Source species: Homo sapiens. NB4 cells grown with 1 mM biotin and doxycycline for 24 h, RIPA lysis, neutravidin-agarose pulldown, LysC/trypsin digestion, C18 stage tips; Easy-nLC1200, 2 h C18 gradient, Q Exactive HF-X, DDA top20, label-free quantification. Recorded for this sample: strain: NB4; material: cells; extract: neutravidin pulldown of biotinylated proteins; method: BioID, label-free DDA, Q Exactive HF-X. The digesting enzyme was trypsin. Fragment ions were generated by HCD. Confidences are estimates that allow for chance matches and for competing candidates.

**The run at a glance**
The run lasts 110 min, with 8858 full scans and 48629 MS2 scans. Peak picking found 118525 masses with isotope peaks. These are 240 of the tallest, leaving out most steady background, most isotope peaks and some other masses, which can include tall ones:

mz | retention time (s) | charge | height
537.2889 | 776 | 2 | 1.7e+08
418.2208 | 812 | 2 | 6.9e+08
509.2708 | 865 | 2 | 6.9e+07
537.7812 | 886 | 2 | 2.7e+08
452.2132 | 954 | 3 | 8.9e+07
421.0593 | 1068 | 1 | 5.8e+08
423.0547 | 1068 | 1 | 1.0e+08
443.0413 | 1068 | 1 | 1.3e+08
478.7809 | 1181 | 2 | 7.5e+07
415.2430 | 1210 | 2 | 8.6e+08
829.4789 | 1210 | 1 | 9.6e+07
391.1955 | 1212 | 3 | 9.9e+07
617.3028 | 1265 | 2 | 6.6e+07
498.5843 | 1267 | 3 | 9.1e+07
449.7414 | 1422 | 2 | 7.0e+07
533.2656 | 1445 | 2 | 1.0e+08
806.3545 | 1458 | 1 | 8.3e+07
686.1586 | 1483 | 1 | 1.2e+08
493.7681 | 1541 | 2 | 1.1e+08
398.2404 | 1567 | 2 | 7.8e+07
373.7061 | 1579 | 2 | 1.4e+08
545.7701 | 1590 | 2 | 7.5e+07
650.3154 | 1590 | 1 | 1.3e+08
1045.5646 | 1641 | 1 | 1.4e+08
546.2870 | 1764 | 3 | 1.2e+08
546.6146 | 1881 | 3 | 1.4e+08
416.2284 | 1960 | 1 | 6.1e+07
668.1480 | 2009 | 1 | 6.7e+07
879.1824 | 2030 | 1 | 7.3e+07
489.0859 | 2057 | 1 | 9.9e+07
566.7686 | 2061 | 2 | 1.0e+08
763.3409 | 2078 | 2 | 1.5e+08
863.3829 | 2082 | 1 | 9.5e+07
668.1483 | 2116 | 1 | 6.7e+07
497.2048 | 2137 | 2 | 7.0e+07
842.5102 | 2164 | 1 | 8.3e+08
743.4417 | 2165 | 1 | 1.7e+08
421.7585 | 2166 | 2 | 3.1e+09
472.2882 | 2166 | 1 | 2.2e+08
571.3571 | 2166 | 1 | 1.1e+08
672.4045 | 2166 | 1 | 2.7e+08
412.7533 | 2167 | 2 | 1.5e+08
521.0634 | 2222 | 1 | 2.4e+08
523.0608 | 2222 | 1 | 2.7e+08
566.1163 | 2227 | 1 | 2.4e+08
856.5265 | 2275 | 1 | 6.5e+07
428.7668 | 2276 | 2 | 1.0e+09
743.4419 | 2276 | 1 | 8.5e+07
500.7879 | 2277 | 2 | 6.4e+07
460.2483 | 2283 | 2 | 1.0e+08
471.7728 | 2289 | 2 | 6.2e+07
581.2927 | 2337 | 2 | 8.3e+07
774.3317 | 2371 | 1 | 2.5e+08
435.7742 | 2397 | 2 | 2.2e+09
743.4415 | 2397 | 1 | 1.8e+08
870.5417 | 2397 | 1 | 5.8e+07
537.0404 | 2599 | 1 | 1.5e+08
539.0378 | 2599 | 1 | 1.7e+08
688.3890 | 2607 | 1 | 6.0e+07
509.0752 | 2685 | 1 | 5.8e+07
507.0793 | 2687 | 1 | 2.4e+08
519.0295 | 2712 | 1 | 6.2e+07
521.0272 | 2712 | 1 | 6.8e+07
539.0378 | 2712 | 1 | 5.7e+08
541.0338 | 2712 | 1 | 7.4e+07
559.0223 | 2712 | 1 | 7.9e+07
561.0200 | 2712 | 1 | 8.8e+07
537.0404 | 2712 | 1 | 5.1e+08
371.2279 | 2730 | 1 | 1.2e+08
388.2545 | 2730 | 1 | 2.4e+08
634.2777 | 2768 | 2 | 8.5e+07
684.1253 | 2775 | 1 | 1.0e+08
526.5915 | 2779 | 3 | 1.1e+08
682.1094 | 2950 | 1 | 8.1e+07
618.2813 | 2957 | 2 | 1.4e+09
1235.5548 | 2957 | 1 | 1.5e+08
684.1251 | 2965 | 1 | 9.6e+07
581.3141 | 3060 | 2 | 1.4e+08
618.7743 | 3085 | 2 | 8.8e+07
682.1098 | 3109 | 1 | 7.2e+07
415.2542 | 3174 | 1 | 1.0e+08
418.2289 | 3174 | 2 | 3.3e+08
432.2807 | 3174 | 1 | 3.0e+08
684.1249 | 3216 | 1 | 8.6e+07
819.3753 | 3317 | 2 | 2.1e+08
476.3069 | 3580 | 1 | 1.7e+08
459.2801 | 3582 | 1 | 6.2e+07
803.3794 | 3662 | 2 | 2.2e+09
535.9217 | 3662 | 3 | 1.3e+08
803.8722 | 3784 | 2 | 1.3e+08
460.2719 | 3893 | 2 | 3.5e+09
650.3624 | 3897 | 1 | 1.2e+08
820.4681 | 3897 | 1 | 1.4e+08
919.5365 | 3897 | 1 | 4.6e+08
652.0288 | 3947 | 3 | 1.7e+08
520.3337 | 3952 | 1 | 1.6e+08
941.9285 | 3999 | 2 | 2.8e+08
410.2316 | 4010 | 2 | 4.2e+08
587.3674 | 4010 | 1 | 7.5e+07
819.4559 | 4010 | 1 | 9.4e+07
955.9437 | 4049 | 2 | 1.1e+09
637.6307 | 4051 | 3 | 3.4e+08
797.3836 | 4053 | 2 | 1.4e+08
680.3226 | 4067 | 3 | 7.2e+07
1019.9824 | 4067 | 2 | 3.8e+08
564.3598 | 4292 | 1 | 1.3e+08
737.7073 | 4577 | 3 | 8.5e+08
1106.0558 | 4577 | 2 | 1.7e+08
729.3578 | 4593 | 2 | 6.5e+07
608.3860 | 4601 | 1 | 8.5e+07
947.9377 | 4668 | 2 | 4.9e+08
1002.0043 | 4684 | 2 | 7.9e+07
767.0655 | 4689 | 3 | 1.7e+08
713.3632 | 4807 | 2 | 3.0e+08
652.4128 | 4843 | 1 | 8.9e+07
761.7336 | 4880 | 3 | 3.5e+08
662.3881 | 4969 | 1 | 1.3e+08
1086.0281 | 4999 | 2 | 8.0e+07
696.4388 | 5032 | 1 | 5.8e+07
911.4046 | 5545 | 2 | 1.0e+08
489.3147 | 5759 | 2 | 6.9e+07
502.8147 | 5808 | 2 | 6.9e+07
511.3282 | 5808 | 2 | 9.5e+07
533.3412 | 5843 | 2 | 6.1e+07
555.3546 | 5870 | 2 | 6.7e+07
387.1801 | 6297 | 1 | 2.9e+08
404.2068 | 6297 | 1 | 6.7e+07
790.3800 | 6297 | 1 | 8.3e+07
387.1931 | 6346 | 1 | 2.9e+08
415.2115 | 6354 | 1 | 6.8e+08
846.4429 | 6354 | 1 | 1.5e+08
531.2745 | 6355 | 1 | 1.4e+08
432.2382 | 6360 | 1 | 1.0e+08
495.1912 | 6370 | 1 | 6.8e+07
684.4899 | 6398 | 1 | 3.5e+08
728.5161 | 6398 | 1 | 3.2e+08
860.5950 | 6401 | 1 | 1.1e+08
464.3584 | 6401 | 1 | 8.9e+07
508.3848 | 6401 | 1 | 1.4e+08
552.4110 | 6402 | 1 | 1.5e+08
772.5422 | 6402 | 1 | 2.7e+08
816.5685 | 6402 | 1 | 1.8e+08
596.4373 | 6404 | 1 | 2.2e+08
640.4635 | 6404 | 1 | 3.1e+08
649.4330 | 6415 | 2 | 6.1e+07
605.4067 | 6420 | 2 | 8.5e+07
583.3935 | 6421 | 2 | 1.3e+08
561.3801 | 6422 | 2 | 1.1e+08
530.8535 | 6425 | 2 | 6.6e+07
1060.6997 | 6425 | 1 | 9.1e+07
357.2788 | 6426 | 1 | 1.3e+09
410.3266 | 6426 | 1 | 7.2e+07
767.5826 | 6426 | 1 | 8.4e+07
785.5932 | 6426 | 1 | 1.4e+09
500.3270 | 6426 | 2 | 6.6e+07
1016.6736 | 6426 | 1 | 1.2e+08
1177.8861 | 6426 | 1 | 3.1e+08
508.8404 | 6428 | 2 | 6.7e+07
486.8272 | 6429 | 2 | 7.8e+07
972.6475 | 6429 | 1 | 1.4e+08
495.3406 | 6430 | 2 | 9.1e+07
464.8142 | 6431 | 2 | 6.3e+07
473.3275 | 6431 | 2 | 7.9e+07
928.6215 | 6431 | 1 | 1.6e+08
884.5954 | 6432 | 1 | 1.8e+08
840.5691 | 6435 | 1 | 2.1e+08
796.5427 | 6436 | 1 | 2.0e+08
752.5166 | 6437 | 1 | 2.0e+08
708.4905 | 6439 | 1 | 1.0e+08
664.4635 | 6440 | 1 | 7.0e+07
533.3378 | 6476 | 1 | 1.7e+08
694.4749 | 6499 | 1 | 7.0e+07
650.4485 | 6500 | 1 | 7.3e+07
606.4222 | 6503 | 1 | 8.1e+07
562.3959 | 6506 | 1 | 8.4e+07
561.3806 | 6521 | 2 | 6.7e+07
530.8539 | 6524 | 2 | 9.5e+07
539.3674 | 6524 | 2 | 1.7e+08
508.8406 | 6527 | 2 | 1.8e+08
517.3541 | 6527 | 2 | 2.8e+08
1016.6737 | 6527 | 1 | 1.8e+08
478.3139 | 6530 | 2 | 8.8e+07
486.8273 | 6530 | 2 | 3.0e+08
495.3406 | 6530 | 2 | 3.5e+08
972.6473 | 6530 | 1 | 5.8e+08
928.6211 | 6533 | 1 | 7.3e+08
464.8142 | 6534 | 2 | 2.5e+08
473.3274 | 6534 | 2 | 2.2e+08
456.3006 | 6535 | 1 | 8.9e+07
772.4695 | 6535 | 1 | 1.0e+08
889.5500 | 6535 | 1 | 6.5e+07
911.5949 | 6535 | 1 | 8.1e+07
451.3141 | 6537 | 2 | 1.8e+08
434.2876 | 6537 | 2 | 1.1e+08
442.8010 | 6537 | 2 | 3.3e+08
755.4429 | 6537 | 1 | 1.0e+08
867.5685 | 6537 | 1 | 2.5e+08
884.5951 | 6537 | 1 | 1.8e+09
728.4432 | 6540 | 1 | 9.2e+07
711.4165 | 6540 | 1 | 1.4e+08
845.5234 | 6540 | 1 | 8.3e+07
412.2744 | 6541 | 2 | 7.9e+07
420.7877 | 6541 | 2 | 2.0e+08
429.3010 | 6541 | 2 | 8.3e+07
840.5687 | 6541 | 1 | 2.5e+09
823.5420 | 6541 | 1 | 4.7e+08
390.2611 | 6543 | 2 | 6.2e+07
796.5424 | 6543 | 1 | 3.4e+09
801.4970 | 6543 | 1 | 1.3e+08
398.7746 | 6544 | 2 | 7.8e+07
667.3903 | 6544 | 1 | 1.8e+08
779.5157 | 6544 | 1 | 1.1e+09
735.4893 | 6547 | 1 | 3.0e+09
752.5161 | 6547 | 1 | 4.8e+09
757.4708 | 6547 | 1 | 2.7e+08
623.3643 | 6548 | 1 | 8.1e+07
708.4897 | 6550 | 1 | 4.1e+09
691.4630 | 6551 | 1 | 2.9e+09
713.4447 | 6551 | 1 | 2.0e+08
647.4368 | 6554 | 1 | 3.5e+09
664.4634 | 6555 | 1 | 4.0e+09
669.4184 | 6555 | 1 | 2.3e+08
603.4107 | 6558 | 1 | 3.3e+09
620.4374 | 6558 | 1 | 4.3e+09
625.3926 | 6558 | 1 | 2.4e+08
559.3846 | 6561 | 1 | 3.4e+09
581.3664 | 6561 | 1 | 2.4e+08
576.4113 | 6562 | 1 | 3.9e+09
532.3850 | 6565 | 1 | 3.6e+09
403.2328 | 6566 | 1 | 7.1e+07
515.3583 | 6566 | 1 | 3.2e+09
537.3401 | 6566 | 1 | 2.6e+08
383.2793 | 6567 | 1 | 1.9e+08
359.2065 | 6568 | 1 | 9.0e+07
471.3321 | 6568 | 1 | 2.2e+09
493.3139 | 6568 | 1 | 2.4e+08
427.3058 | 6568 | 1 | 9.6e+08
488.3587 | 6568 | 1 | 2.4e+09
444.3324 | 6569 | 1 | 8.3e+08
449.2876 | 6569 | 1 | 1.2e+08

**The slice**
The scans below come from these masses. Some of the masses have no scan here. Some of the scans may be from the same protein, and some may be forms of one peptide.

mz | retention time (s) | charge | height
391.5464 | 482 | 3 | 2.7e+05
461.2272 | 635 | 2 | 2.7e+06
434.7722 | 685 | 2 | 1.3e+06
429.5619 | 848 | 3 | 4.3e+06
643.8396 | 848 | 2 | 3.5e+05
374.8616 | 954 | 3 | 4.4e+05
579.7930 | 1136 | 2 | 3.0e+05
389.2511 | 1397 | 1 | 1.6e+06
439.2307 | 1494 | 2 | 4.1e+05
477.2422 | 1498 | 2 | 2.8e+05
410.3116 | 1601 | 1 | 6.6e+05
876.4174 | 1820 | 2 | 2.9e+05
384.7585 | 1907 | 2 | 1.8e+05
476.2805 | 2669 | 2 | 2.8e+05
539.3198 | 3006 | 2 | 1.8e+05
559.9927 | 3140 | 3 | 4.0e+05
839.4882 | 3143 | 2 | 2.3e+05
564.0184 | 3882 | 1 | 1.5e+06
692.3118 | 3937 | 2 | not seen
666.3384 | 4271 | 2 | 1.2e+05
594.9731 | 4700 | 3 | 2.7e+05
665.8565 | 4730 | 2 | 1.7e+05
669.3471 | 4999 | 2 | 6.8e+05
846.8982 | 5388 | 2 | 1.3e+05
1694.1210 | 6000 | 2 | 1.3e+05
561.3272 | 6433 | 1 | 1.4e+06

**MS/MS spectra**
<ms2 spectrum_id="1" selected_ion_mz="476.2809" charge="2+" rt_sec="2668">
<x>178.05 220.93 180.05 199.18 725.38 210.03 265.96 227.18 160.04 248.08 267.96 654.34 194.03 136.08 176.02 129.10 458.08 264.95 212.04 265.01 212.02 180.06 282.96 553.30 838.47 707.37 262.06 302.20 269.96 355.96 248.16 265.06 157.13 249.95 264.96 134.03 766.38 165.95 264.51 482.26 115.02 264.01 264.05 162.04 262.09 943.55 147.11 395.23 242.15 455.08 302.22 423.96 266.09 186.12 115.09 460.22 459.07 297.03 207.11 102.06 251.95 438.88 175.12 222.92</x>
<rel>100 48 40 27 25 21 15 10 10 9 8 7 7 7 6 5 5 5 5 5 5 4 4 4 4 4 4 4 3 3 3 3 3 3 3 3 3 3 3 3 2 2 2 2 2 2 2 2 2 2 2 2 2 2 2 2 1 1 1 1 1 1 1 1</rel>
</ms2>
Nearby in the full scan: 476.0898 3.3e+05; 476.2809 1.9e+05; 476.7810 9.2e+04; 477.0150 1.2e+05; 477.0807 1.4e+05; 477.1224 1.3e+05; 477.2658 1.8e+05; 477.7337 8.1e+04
Interpretation: LLATASFTK 99%
Protein: Protein ELYS (AHCTF1, Q8WYP5)
What each peak is: 199.18 (a2); 725.38 (y7); 227.18 (b2); 654.34 (y6); 129.10 (y1-H2O); 553.30 (y5); 838.47 (y8); 707.37 (y7-H2O); 248.16 (y2); 482.26 (y4); 147.11 (y1); 395.23 (y3)

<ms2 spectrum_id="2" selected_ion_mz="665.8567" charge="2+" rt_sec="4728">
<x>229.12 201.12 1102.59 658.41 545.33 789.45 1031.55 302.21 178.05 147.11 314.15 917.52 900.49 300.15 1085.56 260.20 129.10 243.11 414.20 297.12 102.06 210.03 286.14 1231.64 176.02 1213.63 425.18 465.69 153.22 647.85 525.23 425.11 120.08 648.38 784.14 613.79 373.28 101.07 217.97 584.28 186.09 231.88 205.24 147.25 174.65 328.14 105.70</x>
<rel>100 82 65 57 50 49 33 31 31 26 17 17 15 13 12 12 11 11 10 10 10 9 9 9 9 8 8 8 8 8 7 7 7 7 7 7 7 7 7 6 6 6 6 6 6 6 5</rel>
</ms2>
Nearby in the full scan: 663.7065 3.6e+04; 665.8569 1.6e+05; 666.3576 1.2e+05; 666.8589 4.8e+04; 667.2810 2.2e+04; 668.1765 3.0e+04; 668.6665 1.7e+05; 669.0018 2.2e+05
Interpretation: VEANQMLGDLIK 99%
Protein: Pyruvate carboxylase, mitochondrial (PC, P11498)
What each peak is: 229.12 (b2); 201.12 (a2); 1102.59 (y10); 658.41 (y6); 545.33 (y5); 789.45 (y7); 1031.55 (y9); 147.11 (y1); 314.15 (internal-ANQ); 917.52 (y8); 900.49 (y8-NH3); 300.15 (b3); 1085.56 (y10-NH3); 260.20 (y2); 129.10 (y1-H2O); 243.11 (internal-NQ); 414.20 (b4); 102.06 (imm. E); 286.14 (internal-LGD); 1231.64 (y11); 1213.63 (y11-H2O); 525.23 (b5-NH3); 373.28 (y3); 101.07 (imm. Q); 186.09 (internal-AN)

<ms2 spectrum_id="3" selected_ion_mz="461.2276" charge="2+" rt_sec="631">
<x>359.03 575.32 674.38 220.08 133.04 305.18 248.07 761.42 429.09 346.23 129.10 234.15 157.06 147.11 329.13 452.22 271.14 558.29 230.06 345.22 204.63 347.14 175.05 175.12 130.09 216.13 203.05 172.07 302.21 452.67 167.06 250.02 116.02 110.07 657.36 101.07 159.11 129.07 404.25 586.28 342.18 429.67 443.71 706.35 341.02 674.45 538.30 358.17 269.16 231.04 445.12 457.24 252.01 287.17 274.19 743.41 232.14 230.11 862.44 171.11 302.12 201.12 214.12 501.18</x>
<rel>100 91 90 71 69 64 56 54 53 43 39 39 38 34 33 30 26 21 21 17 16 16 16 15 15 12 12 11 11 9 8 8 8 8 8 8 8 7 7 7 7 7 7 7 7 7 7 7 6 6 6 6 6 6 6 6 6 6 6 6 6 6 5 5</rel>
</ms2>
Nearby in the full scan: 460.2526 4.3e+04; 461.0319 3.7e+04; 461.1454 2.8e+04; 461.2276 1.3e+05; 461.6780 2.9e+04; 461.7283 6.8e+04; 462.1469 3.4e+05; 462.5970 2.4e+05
Interpretation: C[Carbamidomethyl]SVNGVASK 99%
Protein: Methylcrotonoyl-CoA carboxylase subunit alpha, mitochondrial (MCCC1, Q96RQ3)
What each peak is: 575.32 (y6); 674.38 (y7); 220.08 (a2); 133.04 (a1); 305.18 (y3); 248.07 (b2); 761.42 (y8); 129.10 (y1-H2O); 234.15 (y2); 147.11 (y1); 329.13 (b3-H2O); 452.22 (parent-H2O++); 271.14 (internal-VNG); 558.29 (y6-NH3); 230.06 (b2-H2O); 347.14 (b3); 130.09 (y1-NH3); 216.13 (y2-H2O); 172.07 (internal-NG); 657.36 (y7-NH3); 404.25 (y4); 342.18 (internal-NGVA); 358.17 (internal-SVNG); 287.17 (y3-H2O); 743.41 (y8-H2O); 171.11 (internal-VA); 214.12 (internal-VN); 501.18 (b5-NH3)

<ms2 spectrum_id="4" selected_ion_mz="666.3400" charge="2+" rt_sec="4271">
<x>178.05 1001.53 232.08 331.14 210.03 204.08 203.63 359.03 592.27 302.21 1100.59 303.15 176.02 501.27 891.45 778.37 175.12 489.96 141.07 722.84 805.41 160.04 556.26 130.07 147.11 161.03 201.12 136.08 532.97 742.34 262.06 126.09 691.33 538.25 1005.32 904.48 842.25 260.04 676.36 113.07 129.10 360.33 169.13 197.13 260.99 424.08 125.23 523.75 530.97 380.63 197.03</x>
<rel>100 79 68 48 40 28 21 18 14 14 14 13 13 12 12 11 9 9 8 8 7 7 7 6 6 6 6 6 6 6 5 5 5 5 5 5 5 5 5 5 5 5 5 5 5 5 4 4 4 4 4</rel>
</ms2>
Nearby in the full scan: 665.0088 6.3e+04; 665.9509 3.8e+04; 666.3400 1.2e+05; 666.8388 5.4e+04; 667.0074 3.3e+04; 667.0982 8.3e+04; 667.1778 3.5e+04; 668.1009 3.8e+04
Interpretation: C[Carbamidomethyl]AVPVETEWLK 99%
Protein: Protein ELYS (AHCTF1, Q8WYP5)
What each peak is: 1001.53 (y8); 232.08 (b2); 331.14 (b3); 204.08 (a2); 1100.59 (y9); 303.15 (a3); 501.27 (y8++); 805.41 (y6); 556.26 (internal-PVETE); 147.11 (y1); 742.34 (internal-PVETEW); 904.48 (y7); 676.36 (y5); 129.10 (y1-H2O); 169.13 (internal-VP-CO); 197.13 (internal-VP)

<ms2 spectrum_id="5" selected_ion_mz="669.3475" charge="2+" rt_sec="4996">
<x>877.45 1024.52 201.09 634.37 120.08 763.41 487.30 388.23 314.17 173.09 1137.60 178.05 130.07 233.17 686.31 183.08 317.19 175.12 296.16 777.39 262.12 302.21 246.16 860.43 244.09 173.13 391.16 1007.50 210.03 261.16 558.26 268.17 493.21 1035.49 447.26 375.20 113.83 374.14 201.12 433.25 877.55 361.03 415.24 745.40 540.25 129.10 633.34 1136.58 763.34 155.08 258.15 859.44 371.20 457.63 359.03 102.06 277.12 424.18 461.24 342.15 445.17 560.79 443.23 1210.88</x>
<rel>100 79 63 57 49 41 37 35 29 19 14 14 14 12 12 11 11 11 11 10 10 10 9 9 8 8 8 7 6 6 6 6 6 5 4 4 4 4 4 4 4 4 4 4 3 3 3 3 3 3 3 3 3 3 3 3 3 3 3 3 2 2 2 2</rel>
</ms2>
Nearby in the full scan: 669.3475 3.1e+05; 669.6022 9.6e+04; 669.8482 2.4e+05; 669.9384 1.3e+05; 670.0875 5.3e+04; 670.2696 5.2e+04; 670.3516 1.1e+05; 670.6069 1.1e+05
Interpretation: EALFNEFVAAAR 99%
Protein: Transcription elongation regulator 1 (TCERG1, O14776)
What each peak is: 877.45 (y8); 1024.52 (y9); 201.09 (b2); 634.37 (y6); 120.08 (imm. F); 763.41 (y7); 487.30 (y5); 388.23 (y4); 314.17 (b3); 173.09 (a2); 1137.60 (y10); 233.17 (internal-LF-CO); 686.31 (b6-H2O); 183.08 (b2-H2O); 317.19 (y3); 175.12 (y1); 296.16 (b3-H2O); 262.12 (internal-FN); 246.16 (y2); 860.43 (y8-NH3); 244.09 (internal-NE); 391.16 (internal-FNE); 1007.50 (y9-NH3); 261.16 (internal-LF); 558.26 (b5-NH3); 375.20 (internal-LFN); 433.25 (a4); 745.40 (y7-H2O); 859.44 (y8-H2O); 371.20 (y4-NH3); 102.06 (a1); 277.12 (internal-EF); 461.24 (b4); 560.79 (y10-NH3++); 443.23 (b4-H2O)

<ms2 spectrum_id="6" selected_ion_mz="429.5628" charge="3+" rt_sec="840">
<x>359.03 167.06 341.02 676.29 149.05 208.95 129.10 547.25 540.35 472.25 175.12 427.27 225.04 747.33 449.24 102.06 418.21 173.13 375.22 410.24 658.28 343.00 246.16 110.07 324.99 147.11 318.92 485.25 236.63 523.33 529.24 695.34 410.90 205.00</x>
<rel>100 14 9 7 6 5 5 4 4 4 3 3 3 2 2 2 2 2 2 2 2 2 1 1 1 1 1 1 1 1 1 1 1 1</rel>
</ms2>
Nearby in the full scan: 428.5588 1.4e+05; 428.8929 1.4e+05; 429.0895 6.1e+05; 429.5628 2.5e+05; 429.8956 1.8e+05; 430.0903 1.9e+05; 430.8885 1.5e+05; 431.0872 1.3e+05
Interpretation: KVAQLAEENER 99%
Protein: DNA damage-inducible transcript 3 protein (DDIT3, P35638)
What each peak is: 676.29 (y5); 547.25 (y4); 540.35 (b5); 175.12 (y1); 427.27 (b4); 747.33 (y6); 102.06 (imm. E); 418.21 (y3); 410.24 (b4-NH3); 658.28 (y5-H2O); 523.33 (b5-NH3); 529.24 (y4-H2O)

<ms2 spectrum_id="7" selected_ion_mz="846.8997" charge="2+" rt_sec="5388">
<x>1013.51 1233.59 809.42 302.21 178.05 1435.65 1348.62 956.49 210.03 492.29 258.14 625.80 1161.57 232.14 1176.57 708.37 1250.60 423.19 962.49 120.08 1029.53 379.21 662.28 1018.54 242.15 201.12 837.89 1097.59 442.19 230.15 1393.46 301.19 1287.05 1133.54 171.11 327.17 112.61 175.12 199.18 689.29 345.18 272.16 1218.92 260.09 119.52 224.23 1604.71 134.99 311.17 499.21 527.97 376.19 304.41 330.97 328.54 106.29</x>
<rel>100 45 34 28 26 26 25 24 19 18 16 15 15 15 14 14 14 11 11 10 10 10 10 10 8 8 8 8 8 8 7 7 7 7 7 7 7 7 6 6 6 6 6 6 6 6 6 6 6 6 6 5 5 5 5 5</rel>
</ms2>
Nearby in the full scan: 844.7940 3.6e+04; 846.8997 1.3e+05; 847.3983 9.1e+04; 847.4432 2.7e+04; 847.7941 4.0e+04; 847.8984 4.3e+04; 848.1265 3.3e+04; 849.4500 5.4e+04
Interpretation: SGLSDGYGFTTDLFGR 99%
Protein: Heterogeneous nuclear ribonucleoprotein F (HNRNPF, P52597)
What each peak is: 1013.51 (y9); 1233.59 (y11); 809.42 (y7); 1435.65 (y13); 1348.62 (y12); 956.49 (y8); 492.29 (y4); 258.14 (b3); 232.14 (y2); 1176.57 (y10); 708.37 (y6); 120.08 (imm. F); 379.21 (y3); 662.28 (b7-H2O); 201.12 (internal-LS); 837.89 (parent-H2O++); 442.19 (b5-H2O); 230.15 (a3); 171.11 (internal-GL); 327.17 (b4-H2O); 175.12 (y1); 345.18 (b4); 260.09 (internal-SDG); 499.21 (b6-H2O); 376.19 (internal-DLF)

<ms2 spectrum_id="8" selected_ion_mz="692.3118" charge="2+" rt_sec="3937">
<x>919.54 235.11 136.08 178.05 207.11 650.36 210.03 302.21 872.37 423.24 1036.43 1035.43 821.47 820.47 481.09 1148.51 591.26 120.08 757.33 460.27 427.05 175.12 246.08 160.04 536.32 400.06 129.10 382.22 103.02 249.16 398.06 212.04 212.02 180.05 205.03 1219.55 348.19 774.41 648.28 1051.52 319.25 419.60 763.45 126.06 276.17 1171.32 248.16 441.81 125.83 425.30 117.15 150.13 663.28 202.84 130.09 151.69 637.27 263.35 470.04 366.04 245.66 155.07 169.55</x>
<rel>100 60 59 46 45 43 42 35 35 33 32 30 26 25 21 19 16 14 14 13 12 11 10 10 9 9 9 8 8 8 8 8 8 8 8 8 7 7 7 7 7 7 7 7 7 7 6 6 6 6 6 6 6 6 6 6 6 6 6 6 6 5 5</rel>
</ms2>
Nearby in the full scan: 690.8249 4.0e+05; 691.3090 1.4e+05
Interpretation: no confident match

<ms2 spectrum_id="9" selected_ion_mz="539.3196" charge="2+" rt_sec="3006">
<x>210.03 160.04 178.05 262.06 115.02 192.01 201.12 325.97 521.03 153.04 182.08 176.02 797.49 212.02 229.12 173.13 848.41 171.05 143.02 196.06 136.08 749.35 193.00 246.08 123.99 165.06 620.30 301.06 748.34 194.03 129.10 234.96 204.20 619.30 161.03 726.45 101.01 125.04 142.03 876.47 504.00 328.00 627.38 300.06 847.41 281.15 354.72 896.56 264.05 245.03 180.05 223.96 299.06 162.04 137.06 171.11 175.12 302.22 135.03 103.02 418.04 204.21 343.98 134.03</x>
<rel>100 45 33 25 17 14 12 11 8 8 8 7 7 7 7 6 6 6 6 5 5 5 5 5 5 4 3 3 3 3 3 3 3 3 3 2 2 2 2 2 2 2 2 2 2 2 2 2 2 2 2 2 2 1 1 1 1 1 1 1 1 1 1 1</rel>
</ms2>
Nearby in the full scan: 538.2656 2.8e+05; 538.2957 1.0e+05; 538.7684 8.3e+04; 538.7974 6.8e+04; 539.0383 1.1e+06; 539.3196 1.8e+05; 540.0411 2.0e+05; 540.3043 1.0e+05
Interpretation: KLGVQTVAVY 65%
Protein: Methylcrotonoyl-CoA carboxylase subunit alpha, mitochondrial (MCCC1, Q96RQ3), if the peptide is right
What each peak is: 182.08 (y1); 797.49 (b8); 136.08 (imm. Y); 726.45 (b7); 627.38 (b6); 281.15 (y2); 354.72 (b7-H2O++); 896.56 (b9)

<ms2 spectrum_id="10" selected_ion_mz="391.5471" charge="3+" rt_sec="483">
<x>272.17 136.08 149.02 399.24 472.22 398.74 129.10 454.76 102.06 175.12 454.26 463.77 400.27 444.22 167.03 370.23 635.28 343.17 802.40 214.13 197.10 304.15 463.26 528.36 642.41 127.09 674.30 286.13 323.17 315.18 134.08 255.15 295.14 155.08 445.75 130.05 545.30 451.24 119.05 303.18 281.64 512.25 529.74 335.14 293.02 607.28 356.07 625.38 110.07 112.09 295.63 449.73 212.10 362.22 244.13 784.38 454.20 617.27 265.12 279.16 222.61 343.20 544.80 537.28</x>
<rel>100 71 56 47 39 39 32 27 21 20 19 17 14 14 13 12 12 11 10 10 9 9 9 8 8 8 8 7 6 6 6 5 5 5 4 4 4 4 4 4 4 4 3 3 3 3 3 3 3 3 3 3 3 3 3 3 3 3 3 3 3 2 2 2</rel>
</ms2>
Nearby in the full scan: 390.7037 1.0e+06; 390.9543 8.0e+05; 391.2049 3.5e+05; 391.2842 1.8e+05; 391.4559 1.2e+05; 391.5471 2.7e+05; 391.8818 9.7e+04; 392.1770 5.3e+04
Interpretation: VKDKVESDPR 90%
Protein: Transcription elongation regulator 1 (TCERG1, O14776)
What each peak is: 272.17 (y2); 102.06 (imm. E); 175.12 (y1); 255.15 (y2-NH3); 451.24 (b8++); 112.09 (imm. R-NH3); 343.20 (b3); 537.28 (y9++)
Apparently also in the isolation window: GREEYEGPNKKPR (4+, m/z 390.70): 214.13 (b2); 343.17 (b3); 400.27 (y3); 472.22 (b4); 528.36 (y4); 635.28 (b5); 642.41 (y5)

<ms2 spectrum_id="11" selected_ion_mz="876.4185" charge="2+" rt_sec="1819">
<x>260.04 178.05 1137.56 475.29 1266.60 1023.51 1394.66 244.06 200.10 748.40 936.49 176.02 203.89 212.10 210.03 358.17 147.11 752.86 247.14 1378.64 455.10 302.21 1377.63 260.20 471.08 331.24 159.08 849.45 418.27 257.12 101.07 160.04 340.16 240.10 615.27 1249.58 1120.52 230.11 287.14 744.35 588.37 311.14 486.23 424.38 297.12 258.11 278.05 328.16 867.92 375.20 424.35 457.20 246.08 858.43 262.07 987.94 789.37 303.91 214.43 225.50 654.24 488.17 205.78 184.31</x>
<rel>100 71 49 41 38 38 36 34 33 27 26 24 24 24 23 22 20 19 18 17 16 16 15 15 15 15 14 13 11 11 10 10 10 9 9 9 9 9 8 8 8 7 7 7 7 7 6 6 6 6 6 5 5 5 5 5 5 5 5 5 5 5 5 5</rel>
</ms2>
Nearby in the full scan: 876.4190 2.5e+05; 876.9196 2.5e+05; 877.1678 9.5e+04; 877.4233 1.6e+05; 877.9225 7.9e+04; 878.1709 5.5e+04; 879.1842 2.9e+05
Interpretation: ASAQQENSSTC[Carbamidomethyl]IGSAIK 99%
Protein: CDKN2A-interacting protein (CDKN2AIP, Q9NXV6)
What each peak is: 1137.56 (y11); 475.29 (y5); 1266.60 (y12); 1023.51 (y10); 1394.66 (y13); 200.10 (internal-AQ); 748.40 (y7); 936.49 (y9); 212.10 (b3-H2O); 358.17 (b4); 147.11 (y1); 752.86 (y14-H2O++); 1378.64 (y13-NH3 isotope); 1377.63 (y13-NH3); 260.20 (y2); 331.24 (y3); 159.08 (b2); 849.45 (y8); 418.27 (y4); 257.12 (internal-QQ); 101.07 (imm. Q); 340.16 (b4-H2O); 240.10 (internal-QE-H2O); 615.27 (b6); 1249.58 (y12-NH3); 1120.52 (y11-NH3); 230.11 (b3); 287.14 (internal-SAQ); 588.37 (y6); 486.23 (b5); 258.11 (internal-QE); 328.16 (internal-AQQ); 457.20 (internal-AQQE)

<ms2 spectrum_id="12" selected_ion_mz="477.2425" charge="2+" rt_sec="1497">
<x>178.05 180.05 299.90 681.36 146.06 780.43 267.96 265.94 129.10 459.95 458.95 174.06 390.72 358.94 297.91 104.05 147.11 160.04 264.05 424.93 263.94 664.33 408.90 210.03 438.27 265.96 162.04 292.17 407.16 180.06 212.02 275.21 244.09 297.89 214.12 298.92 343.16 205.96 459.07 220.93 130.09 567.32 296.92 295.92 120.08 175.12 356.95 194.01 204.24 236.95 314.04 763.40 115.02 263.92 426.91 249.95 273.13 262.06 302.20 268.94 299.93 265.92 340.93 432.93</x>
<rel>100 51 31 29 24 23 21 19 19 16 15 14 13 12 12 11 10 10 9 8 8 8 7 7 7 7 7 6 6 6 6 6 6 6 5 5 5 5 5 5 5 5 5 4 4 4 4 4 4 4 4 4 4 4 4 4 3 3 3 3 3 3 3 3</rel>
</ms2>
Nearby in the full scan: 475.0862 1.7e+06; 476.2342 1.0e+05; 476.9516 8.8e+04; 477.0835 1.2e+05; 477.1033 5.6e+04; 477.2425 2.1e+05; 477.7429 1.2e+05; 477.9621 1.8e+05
Interpretation: [Acetyl]-MVNEYKK 99%
Protein: Myeloid cell nuclear differentiation antigen (MNDA, P41218)
What each peak is: 681.36 (y5); 146.06 (a1); 780.43 (y6); 129.10 (y1-H2O); 174.06 (b1); 390.72 (y6++); 104.05 (imm. M); 147.11 (y1); 664.33 (y5-NH3); 438.27 (y3); 407.16 (internal-NEY); 275.21 (y2); 343.16 (internal-VNE); 130.09 (y1-NH3); 567.32 (y4); 763.40 (y6-NH3); 273.13 (b2)

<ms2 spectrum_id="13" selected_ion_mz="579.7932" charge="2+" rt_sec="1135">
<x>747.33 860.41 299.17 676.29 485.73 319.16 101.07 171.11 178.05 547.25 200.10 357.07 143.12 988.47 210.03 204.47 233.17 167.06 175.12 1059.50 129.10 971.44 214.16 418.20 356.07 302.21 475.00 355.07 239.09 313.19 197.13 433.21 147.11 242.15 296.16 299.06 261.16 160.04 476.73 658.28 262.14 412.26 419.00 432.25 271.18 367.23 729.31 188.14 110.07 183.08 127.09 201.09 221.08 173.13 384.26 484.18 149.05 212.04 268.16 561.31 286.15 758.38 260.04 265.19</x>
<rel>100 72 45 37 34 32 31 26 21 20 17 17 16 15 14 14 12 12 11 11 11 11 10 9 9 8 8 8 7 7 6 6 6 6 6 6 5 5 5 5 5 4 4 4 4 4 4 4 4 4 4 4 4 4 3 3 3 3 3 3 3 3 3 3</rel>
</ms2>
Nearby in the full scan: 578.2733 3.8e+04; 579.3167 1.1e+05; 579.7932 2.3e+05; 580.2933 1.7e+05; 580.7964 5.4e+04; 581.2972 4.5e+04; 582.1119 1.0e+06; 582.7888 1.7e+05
Against scan 6, this peptide measures about 128.09 Da lighter. Shared peaks include that scan's y1, y3, y4, y5 and y6. Moved by the same mass: scan 6's b4 to 299.17 (b3 here), b5 to 412.26 (b4 here).
Interpretation: VAQLAEENER 99%
Protein: DNA damage-inducible transcript 3 protein (DDIT3, P35638)
What each peak is: 747.33 (y6); 860.41 (y7); 299.17 (b3); 676.29 (y5); 485.73 (y8-H2O++); 101.07 (imm. Q); 171.11 (b2); 547.25 (y4); 200.10 (internal-AQ); 143.12 (a2); 988.47 (y8); 175.12 (y1); 1059.50 (y9); 971.44 (y8-NH3); 214.16 (internal-QL-CO); 418.20 (y3); 313.19 (internal-AQL); 242.15 (internal-QL); 658.28 (y5-H2O); 412.26 (b4); 271.18 (a3); 729.31 (y6-H2O); 183.08 (internal-AE-H2O); 201.09 (internal-AE); 384.26 (a4); 286.15 (y2-H2O)

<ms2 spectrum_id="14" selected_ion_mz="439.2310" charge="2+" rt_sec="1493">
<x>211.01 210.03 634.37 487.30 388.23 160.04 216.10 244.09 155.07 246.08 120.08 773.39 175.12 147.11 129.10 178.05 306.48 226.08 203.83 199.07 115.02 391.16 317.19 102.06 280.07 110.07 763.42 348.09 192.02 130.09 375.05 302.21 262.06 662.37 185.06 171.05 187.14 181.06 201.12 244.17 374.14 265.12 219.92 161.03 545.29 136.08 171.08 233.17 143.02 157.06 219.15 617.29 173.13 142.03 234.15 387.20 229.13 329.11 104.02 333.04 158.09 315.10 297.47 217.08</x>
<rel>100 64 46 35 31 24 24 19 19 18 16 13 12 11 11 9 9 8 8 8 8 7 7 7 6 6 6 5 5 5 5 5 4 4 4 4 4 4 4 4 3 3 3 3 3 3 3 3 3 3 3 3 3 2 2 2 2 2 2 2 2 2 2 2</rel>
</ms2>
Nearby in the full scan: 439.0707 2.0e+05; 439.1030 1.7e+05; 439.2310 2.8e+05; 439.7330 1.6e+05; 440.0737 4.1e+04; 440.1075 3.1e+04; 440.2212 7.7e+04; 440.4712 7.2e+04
Compared with scan 5, the neutral mass is about 460.23 Da lighter. Shared peaks include scan 5's y1, y3, y4, y5, y6 and y7.
Interpretation: NEFVAAAR 99%
Protein: Transcription elongation regulator 1 (TCERG1, O14776)
What each peak is: 634.37 (y6); 487.30 (y5); 388.23 (y4); 216.10 (a2); 244.09 (b2); 120.08 (imm. F); 175.12 (y1); 226.08 (b2-H2O); 391.16 (b3); 317.19 (y3); 102.06 (imm. E); 763.42 (y7); 374.14 (b3-NH3); 229.13 (y2-NH3); 158.09 (y1-NH3)

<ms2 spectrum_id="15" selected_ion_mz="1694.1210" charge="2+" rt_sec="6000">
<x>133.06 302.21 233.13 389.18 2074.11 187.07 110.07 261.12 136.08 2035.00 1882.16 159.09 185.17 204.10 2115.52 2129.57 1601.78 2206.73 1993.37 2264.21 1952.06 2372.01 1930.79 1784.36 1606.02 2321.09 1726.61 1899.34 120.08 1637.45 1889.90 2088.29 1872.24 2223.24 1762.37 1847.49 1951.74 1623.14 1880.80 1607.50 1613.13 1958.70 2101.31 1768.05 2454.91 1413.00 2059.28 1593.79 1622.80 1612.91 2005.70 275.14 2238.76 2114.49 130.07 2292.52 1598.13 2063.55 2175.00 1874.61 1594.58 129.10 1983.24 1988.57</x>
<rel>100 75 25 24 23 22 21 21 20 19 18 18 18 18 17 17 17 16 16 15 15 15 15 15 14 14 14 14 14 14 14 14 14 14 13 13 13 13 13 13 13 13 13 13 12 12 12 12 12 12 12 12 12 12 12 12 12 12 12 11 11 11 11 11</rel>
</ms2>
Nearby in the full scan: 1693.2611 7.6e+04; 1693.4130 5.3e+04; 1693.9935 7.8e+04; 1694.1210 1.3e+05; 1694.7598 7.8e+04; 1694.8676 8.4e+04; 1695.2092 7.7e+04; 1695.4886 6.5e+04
Interpretation: not identified

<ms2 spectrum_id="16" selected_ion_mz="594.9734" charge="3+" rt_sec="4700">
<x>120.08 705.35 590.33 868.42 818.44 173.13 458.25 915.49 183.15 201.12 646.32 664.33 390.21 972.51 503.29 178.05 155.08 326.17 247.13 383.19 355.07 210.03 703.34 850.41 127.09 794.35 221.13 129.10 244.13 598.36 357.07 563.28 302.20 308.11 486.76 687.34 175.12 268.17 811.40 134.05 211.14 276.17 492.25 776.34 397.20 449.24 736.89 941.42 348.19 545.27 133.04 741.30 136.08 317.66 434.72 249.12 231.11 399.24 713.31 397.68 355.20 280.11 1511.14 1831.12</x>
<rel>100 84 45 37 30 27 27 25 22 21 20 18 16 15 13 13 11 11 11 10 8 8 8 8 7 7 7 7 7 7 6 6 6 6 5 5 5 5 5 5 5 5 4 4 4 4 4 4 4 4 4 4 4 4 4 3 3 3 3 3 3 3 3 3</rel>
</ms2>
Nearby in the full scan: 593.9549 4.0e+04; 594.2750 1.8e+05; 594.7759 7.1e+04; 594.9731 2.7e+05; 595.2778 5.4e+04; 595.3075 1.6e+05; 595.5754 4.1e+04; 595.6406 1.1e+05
Interpretation: KDFTATFGPLDSLNTR 99%
Protein: Pyruvate carboxylase, mitochondrial (PC, P11498)
What each peak is: 120.08 (imm. F); 705.35 (y6); 590.33 (y5); 868.42 (b8); 818.44 (y7); 173.13 (internal-SL-CO); 458.25 (y8++); 915.49 (y8); 183.15 (internal-PL-CO); 201.12 (internal-SL); 646.32 (b6-H2O); 664.33 (b6); 390.21 (y3); 972.51 (y9); 503.29 (y4); 155.08 (internal-GP); 326.17 (internal-PLD); 383.19 (internal-GPLD); 850.41 (b8-H2O); 127.09 (internal-GP-CO); 221.13 (internal-FT-CO); 244.13 (b2); 563.28 (b5); 486.76 (y9++); 687.34 (y6-H2O); 175.12 (y1); 268.17 (internal-GPL); 811.40 (b7); 211.14 (internal-PL); 276.17 (y2); 492.25 (b4); 397.20 (b7-H2O++); 449.24 (y8-H2O++); 545.27 (b5-H2O); 434.72 (b8++); 249.12 (internal-FT); 231.11 (internal-FT-H2O)

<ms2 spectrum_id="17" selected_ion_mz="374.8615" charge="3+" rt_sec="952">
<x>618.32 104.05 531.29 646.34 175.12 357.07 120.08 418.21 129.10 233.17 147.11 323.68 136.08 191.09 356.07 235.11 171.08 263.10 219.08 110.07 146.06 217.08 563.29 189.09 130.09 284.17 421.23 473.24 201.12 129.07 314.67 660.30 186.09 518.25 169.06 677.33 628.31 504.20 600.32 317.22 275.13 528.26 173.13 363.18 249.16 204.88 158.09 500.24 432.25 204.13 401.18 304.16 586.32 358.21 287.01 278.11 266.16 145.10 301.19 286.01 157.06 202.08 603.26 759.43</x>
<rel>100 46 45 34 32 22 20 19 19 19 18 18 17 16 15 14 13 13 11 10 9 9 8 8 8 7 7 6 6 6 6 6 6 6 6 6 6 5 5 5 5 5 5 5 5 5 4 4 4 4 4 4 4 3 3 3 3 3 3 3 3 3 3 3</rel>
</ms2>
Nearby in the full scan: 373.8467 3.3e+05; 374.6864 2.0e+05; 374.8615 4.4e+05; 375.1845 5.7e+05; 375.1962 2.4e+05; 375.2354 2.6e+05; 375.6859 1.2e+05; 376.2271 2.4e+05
Interpretation: TDFIPQHHK 99%
Protein: Methylcrotonoyl-CoA carboxylase subunit alpha, mitochondrial (MCCC1, Q96RQ3)
What each peak is: 646.34 (y5); 120.08 (imm. F); 129.10 (y1-H2O); 147.11 (y1); 323.68 (y5++); 110.07 (imm. H); 217.08 (b2); 189.09 (a2); 130.09 (y1-NH3); 284.17 (y2); 421.23 (y3); 266.16 (y2-H2O); 759.43 (y6)

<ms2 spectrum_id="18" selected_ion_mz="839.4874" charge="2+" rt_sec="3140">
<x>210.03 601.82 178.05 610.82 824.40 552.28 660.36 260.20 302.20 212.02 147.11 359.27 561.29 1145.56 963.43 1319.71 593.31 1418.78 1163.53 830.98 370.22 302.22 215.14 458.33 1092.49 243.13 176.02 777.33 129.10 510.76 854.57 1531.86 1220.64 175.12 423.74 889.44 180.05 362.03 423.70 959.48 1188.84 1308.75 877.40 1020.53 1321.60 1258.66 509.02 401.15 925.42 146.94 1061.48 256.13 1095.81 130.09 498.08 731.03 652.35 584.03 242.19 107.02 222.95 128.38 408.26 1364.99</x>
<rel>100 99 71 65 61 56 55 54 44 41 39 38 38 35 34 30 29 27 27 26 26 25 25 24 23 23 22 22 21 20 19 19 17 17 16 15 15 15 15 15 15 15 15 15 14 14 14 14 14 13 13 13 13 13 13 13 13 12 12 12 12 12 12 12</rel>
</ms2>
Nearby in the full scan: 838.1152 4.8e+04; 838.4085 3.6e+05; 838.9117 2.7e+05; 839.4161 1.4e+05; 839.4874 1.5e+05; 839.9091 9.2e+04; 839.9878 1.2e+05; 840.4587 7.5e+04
Interpretation: RNVPQNDPVTVVVLK 99%
Protein: Myeloid cell nuclear differentiation antigen (MNDA, P41218)
What each peak is: 601.82 (b11-H2O++); 610.82 (b11++); 824.40 (b7); 552.28 (b10-H2O++); 660.36 (b12++); 260.20 (y2); 147.11 (y1); 359.27 (y3); 561.29 (b10++); 1319.71 (b12); 1418.78 (b13); 830.98 (parent-NH3++); 370.22 (b3); 458.33 (y4); 129.10 (y1-H2O); 510.76 (b9++); 854.57 (y8); 1531.86 (b14); 1220.64 (b11); 1308.75 (y12); 1020.53 (b9); 130.09 (y1-NH3); 242.19 (y2-H2O)

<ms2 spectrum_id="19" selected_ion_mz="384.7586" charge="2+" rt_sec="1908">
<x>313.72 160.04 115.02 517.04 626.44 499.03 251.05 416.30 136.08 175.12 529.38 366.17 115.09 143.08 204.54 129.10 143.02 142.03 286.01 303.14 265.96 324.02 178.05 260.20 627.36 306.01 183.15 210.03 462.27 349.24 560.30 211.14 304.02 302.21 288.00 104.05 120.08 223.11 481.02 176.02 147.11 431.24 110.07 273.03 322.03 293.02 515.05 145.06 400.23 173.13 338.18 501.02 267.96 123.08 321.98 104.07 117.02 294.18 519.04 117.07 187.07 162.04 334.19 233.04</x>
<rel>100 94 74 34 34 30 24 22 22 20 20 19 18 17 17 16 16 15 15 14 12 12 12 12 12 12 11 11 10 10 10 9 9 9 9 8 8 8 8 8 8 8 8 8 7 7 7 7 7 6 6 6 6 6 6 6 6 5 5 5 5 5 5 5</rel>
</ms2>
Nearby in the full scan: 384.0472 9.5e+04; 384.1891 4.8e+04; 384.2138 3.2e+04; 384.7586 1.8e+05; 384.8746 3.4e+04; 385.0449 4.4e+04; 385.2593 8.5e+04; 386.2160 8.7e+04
Interpretation: AAPLLRK 98%
Protein: Molybdenum cofactor sulfurase (MOCOS, Q96EN8)
What each peak is: 313.72 (y5++); 626.44 (y5); 416.30 (y3); 529.38 (y4); 115.09 (a2); 143.08 (b2); 129.10 (y1-H2O); 349.24 (y6++); 147.11 (y1)

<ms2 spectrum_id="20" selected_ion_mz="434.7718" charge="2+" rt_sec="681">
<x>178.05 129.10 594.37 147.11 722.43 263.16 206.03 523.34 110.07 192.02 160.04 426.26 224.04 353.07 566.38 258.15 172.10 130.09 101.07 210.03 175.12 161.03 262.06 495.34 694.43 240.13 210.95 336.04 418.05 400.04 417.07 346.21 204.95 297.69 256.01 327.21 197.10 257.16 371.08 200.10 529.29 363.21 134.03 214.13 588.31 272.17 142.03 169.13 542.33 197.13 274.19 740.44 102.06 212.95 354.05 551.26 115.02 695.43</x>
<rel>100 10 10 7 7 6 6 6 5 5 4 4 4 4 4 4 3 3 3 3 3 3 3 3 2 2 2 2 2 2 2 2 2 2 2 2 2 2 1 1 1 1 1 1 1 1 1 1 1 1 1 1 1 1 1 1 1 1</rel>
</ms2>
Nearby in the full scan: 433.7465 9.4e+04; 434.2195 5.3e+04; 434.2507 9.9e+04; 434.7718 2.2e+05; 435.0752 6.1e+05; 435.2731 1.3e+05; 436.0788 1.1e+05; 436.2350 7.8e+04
Interpretation: GRIPVAQK 99%
Protein: Myeloid cell nuclear differentiation antigen (MNDA, P41218)
What each peak is: 129.10 (y1-H2O); 594.37 (b6); 147.11 (y1); 722.43 (b7); 523.34 (b5); 426.26 (parent-NH3++); 566.38 (a6); 258.15 (y2-NH3); 130.09 (y1-NH3); 101.07 (imm. Q); 495.34 (a5); 694.43 (a7); 346.21 (y3); 297.69 (b6++); 327.21 (b3); 197.10 (b2-NH3); 257.16 (y2-H2O); 214.13 (b2); 542.33 (y5)

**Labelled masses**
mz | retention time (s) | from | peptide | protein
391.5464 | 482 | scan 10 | VKDKVESDPR | TCERG1
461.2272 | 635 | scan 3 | C[Carbamidomethyl]SVNGVASK | MCCC1
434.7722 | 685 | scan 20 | GRIPVAQK | MNDA
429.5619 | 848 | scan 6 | KVAQLAEENER | DDIT3
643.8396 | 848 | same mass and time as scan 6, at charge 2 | KVAQLAEENER | DDIT3
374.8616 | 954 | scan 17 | TDFIPQHHK | MCCC1
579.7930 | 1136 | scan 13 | VAQLAEENER | DDIT3
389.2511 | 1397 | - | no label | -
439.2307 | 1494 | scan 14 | NEFVAAAR | TCERG1
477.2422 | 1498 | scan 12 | [Acetyl]-MVNEYKK | MNDA
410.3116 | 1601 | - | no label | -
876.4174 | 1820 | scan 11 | ASAQQENSSTC[Carbamidomethyl]IGSAIK | CDKN2AIP
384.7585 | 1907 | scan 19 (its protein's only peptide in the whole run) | AAPLLRK | MOCOS (rests on one peptide)
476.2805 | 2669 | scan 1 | LLATASFTK | AHCTF1
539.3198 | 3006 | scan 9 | KLGVQTVAVY (uncertain) | MCCC1, if the peptide is right
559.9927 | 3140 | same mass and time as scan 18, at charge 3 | RNVPQNDPVTVVVLK | MNDA
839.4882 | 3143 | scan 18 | RNVPQNDPVTVVVLK | MNDA
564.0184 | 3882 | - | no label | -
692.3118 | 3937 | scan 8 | no label | -
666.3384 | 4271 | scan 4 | C[Carbamidomethyl]AVPVETEWLK | AHCTF1
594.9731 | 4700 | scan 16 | KDFTATFGPLDSLNTR | PC
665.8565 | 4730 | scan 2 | VEANQMLGDLIK | PC
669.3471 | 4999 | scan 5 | EALFNEFVAAAR | TCERG1
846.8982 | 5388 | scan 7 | SGLSDGYGFTTDLFGR | HNRNPF
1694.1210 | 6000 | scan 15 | no label | -
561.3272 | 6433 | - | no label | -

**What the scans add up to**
- Scans 1 and 4: 2 peptides of Protein ELYS (AHCTF1, Q8WYP5). These scans cover residues 1261-1271 and 2084-2092 of its 2266 residues.
- Scans 2 and 16: 2 peptides of Pyruvate carboxylase, mitochondrial (PC, P11498). These scans cover residues 895-906 and 1021-1036 of its 1178 residues.
- Scans 3 and 17: 2 peptides of Methylcrotonoyl-CoA carboxylase subunit alpha, mitochondrial (MCCC1, Q96RQ3). These scans cover residues 486-494 and 600-608 of its 725 residues. Scan 9 may belong here too.
- Scans 5, 10 and 14: 3 peptides of Transcription elongation regulator 1 (TCERG1, O14776). These scans cover residues 770-781 and 817-826 of its 1098 residues.
- Scans 6 and 13: 2 peptides of DNA damage-inducible transcript 3 protein (DDIT3, P35638). These scans cover residues 130-140 of its 169 residues.
- Scans 12, 18 and 20: 3 peptides of Myeloid cell nuclear differentiation antigen (MNDA, P41218). These scans cover residues 1-7, 128-135 and 204-218 of its 407 residues.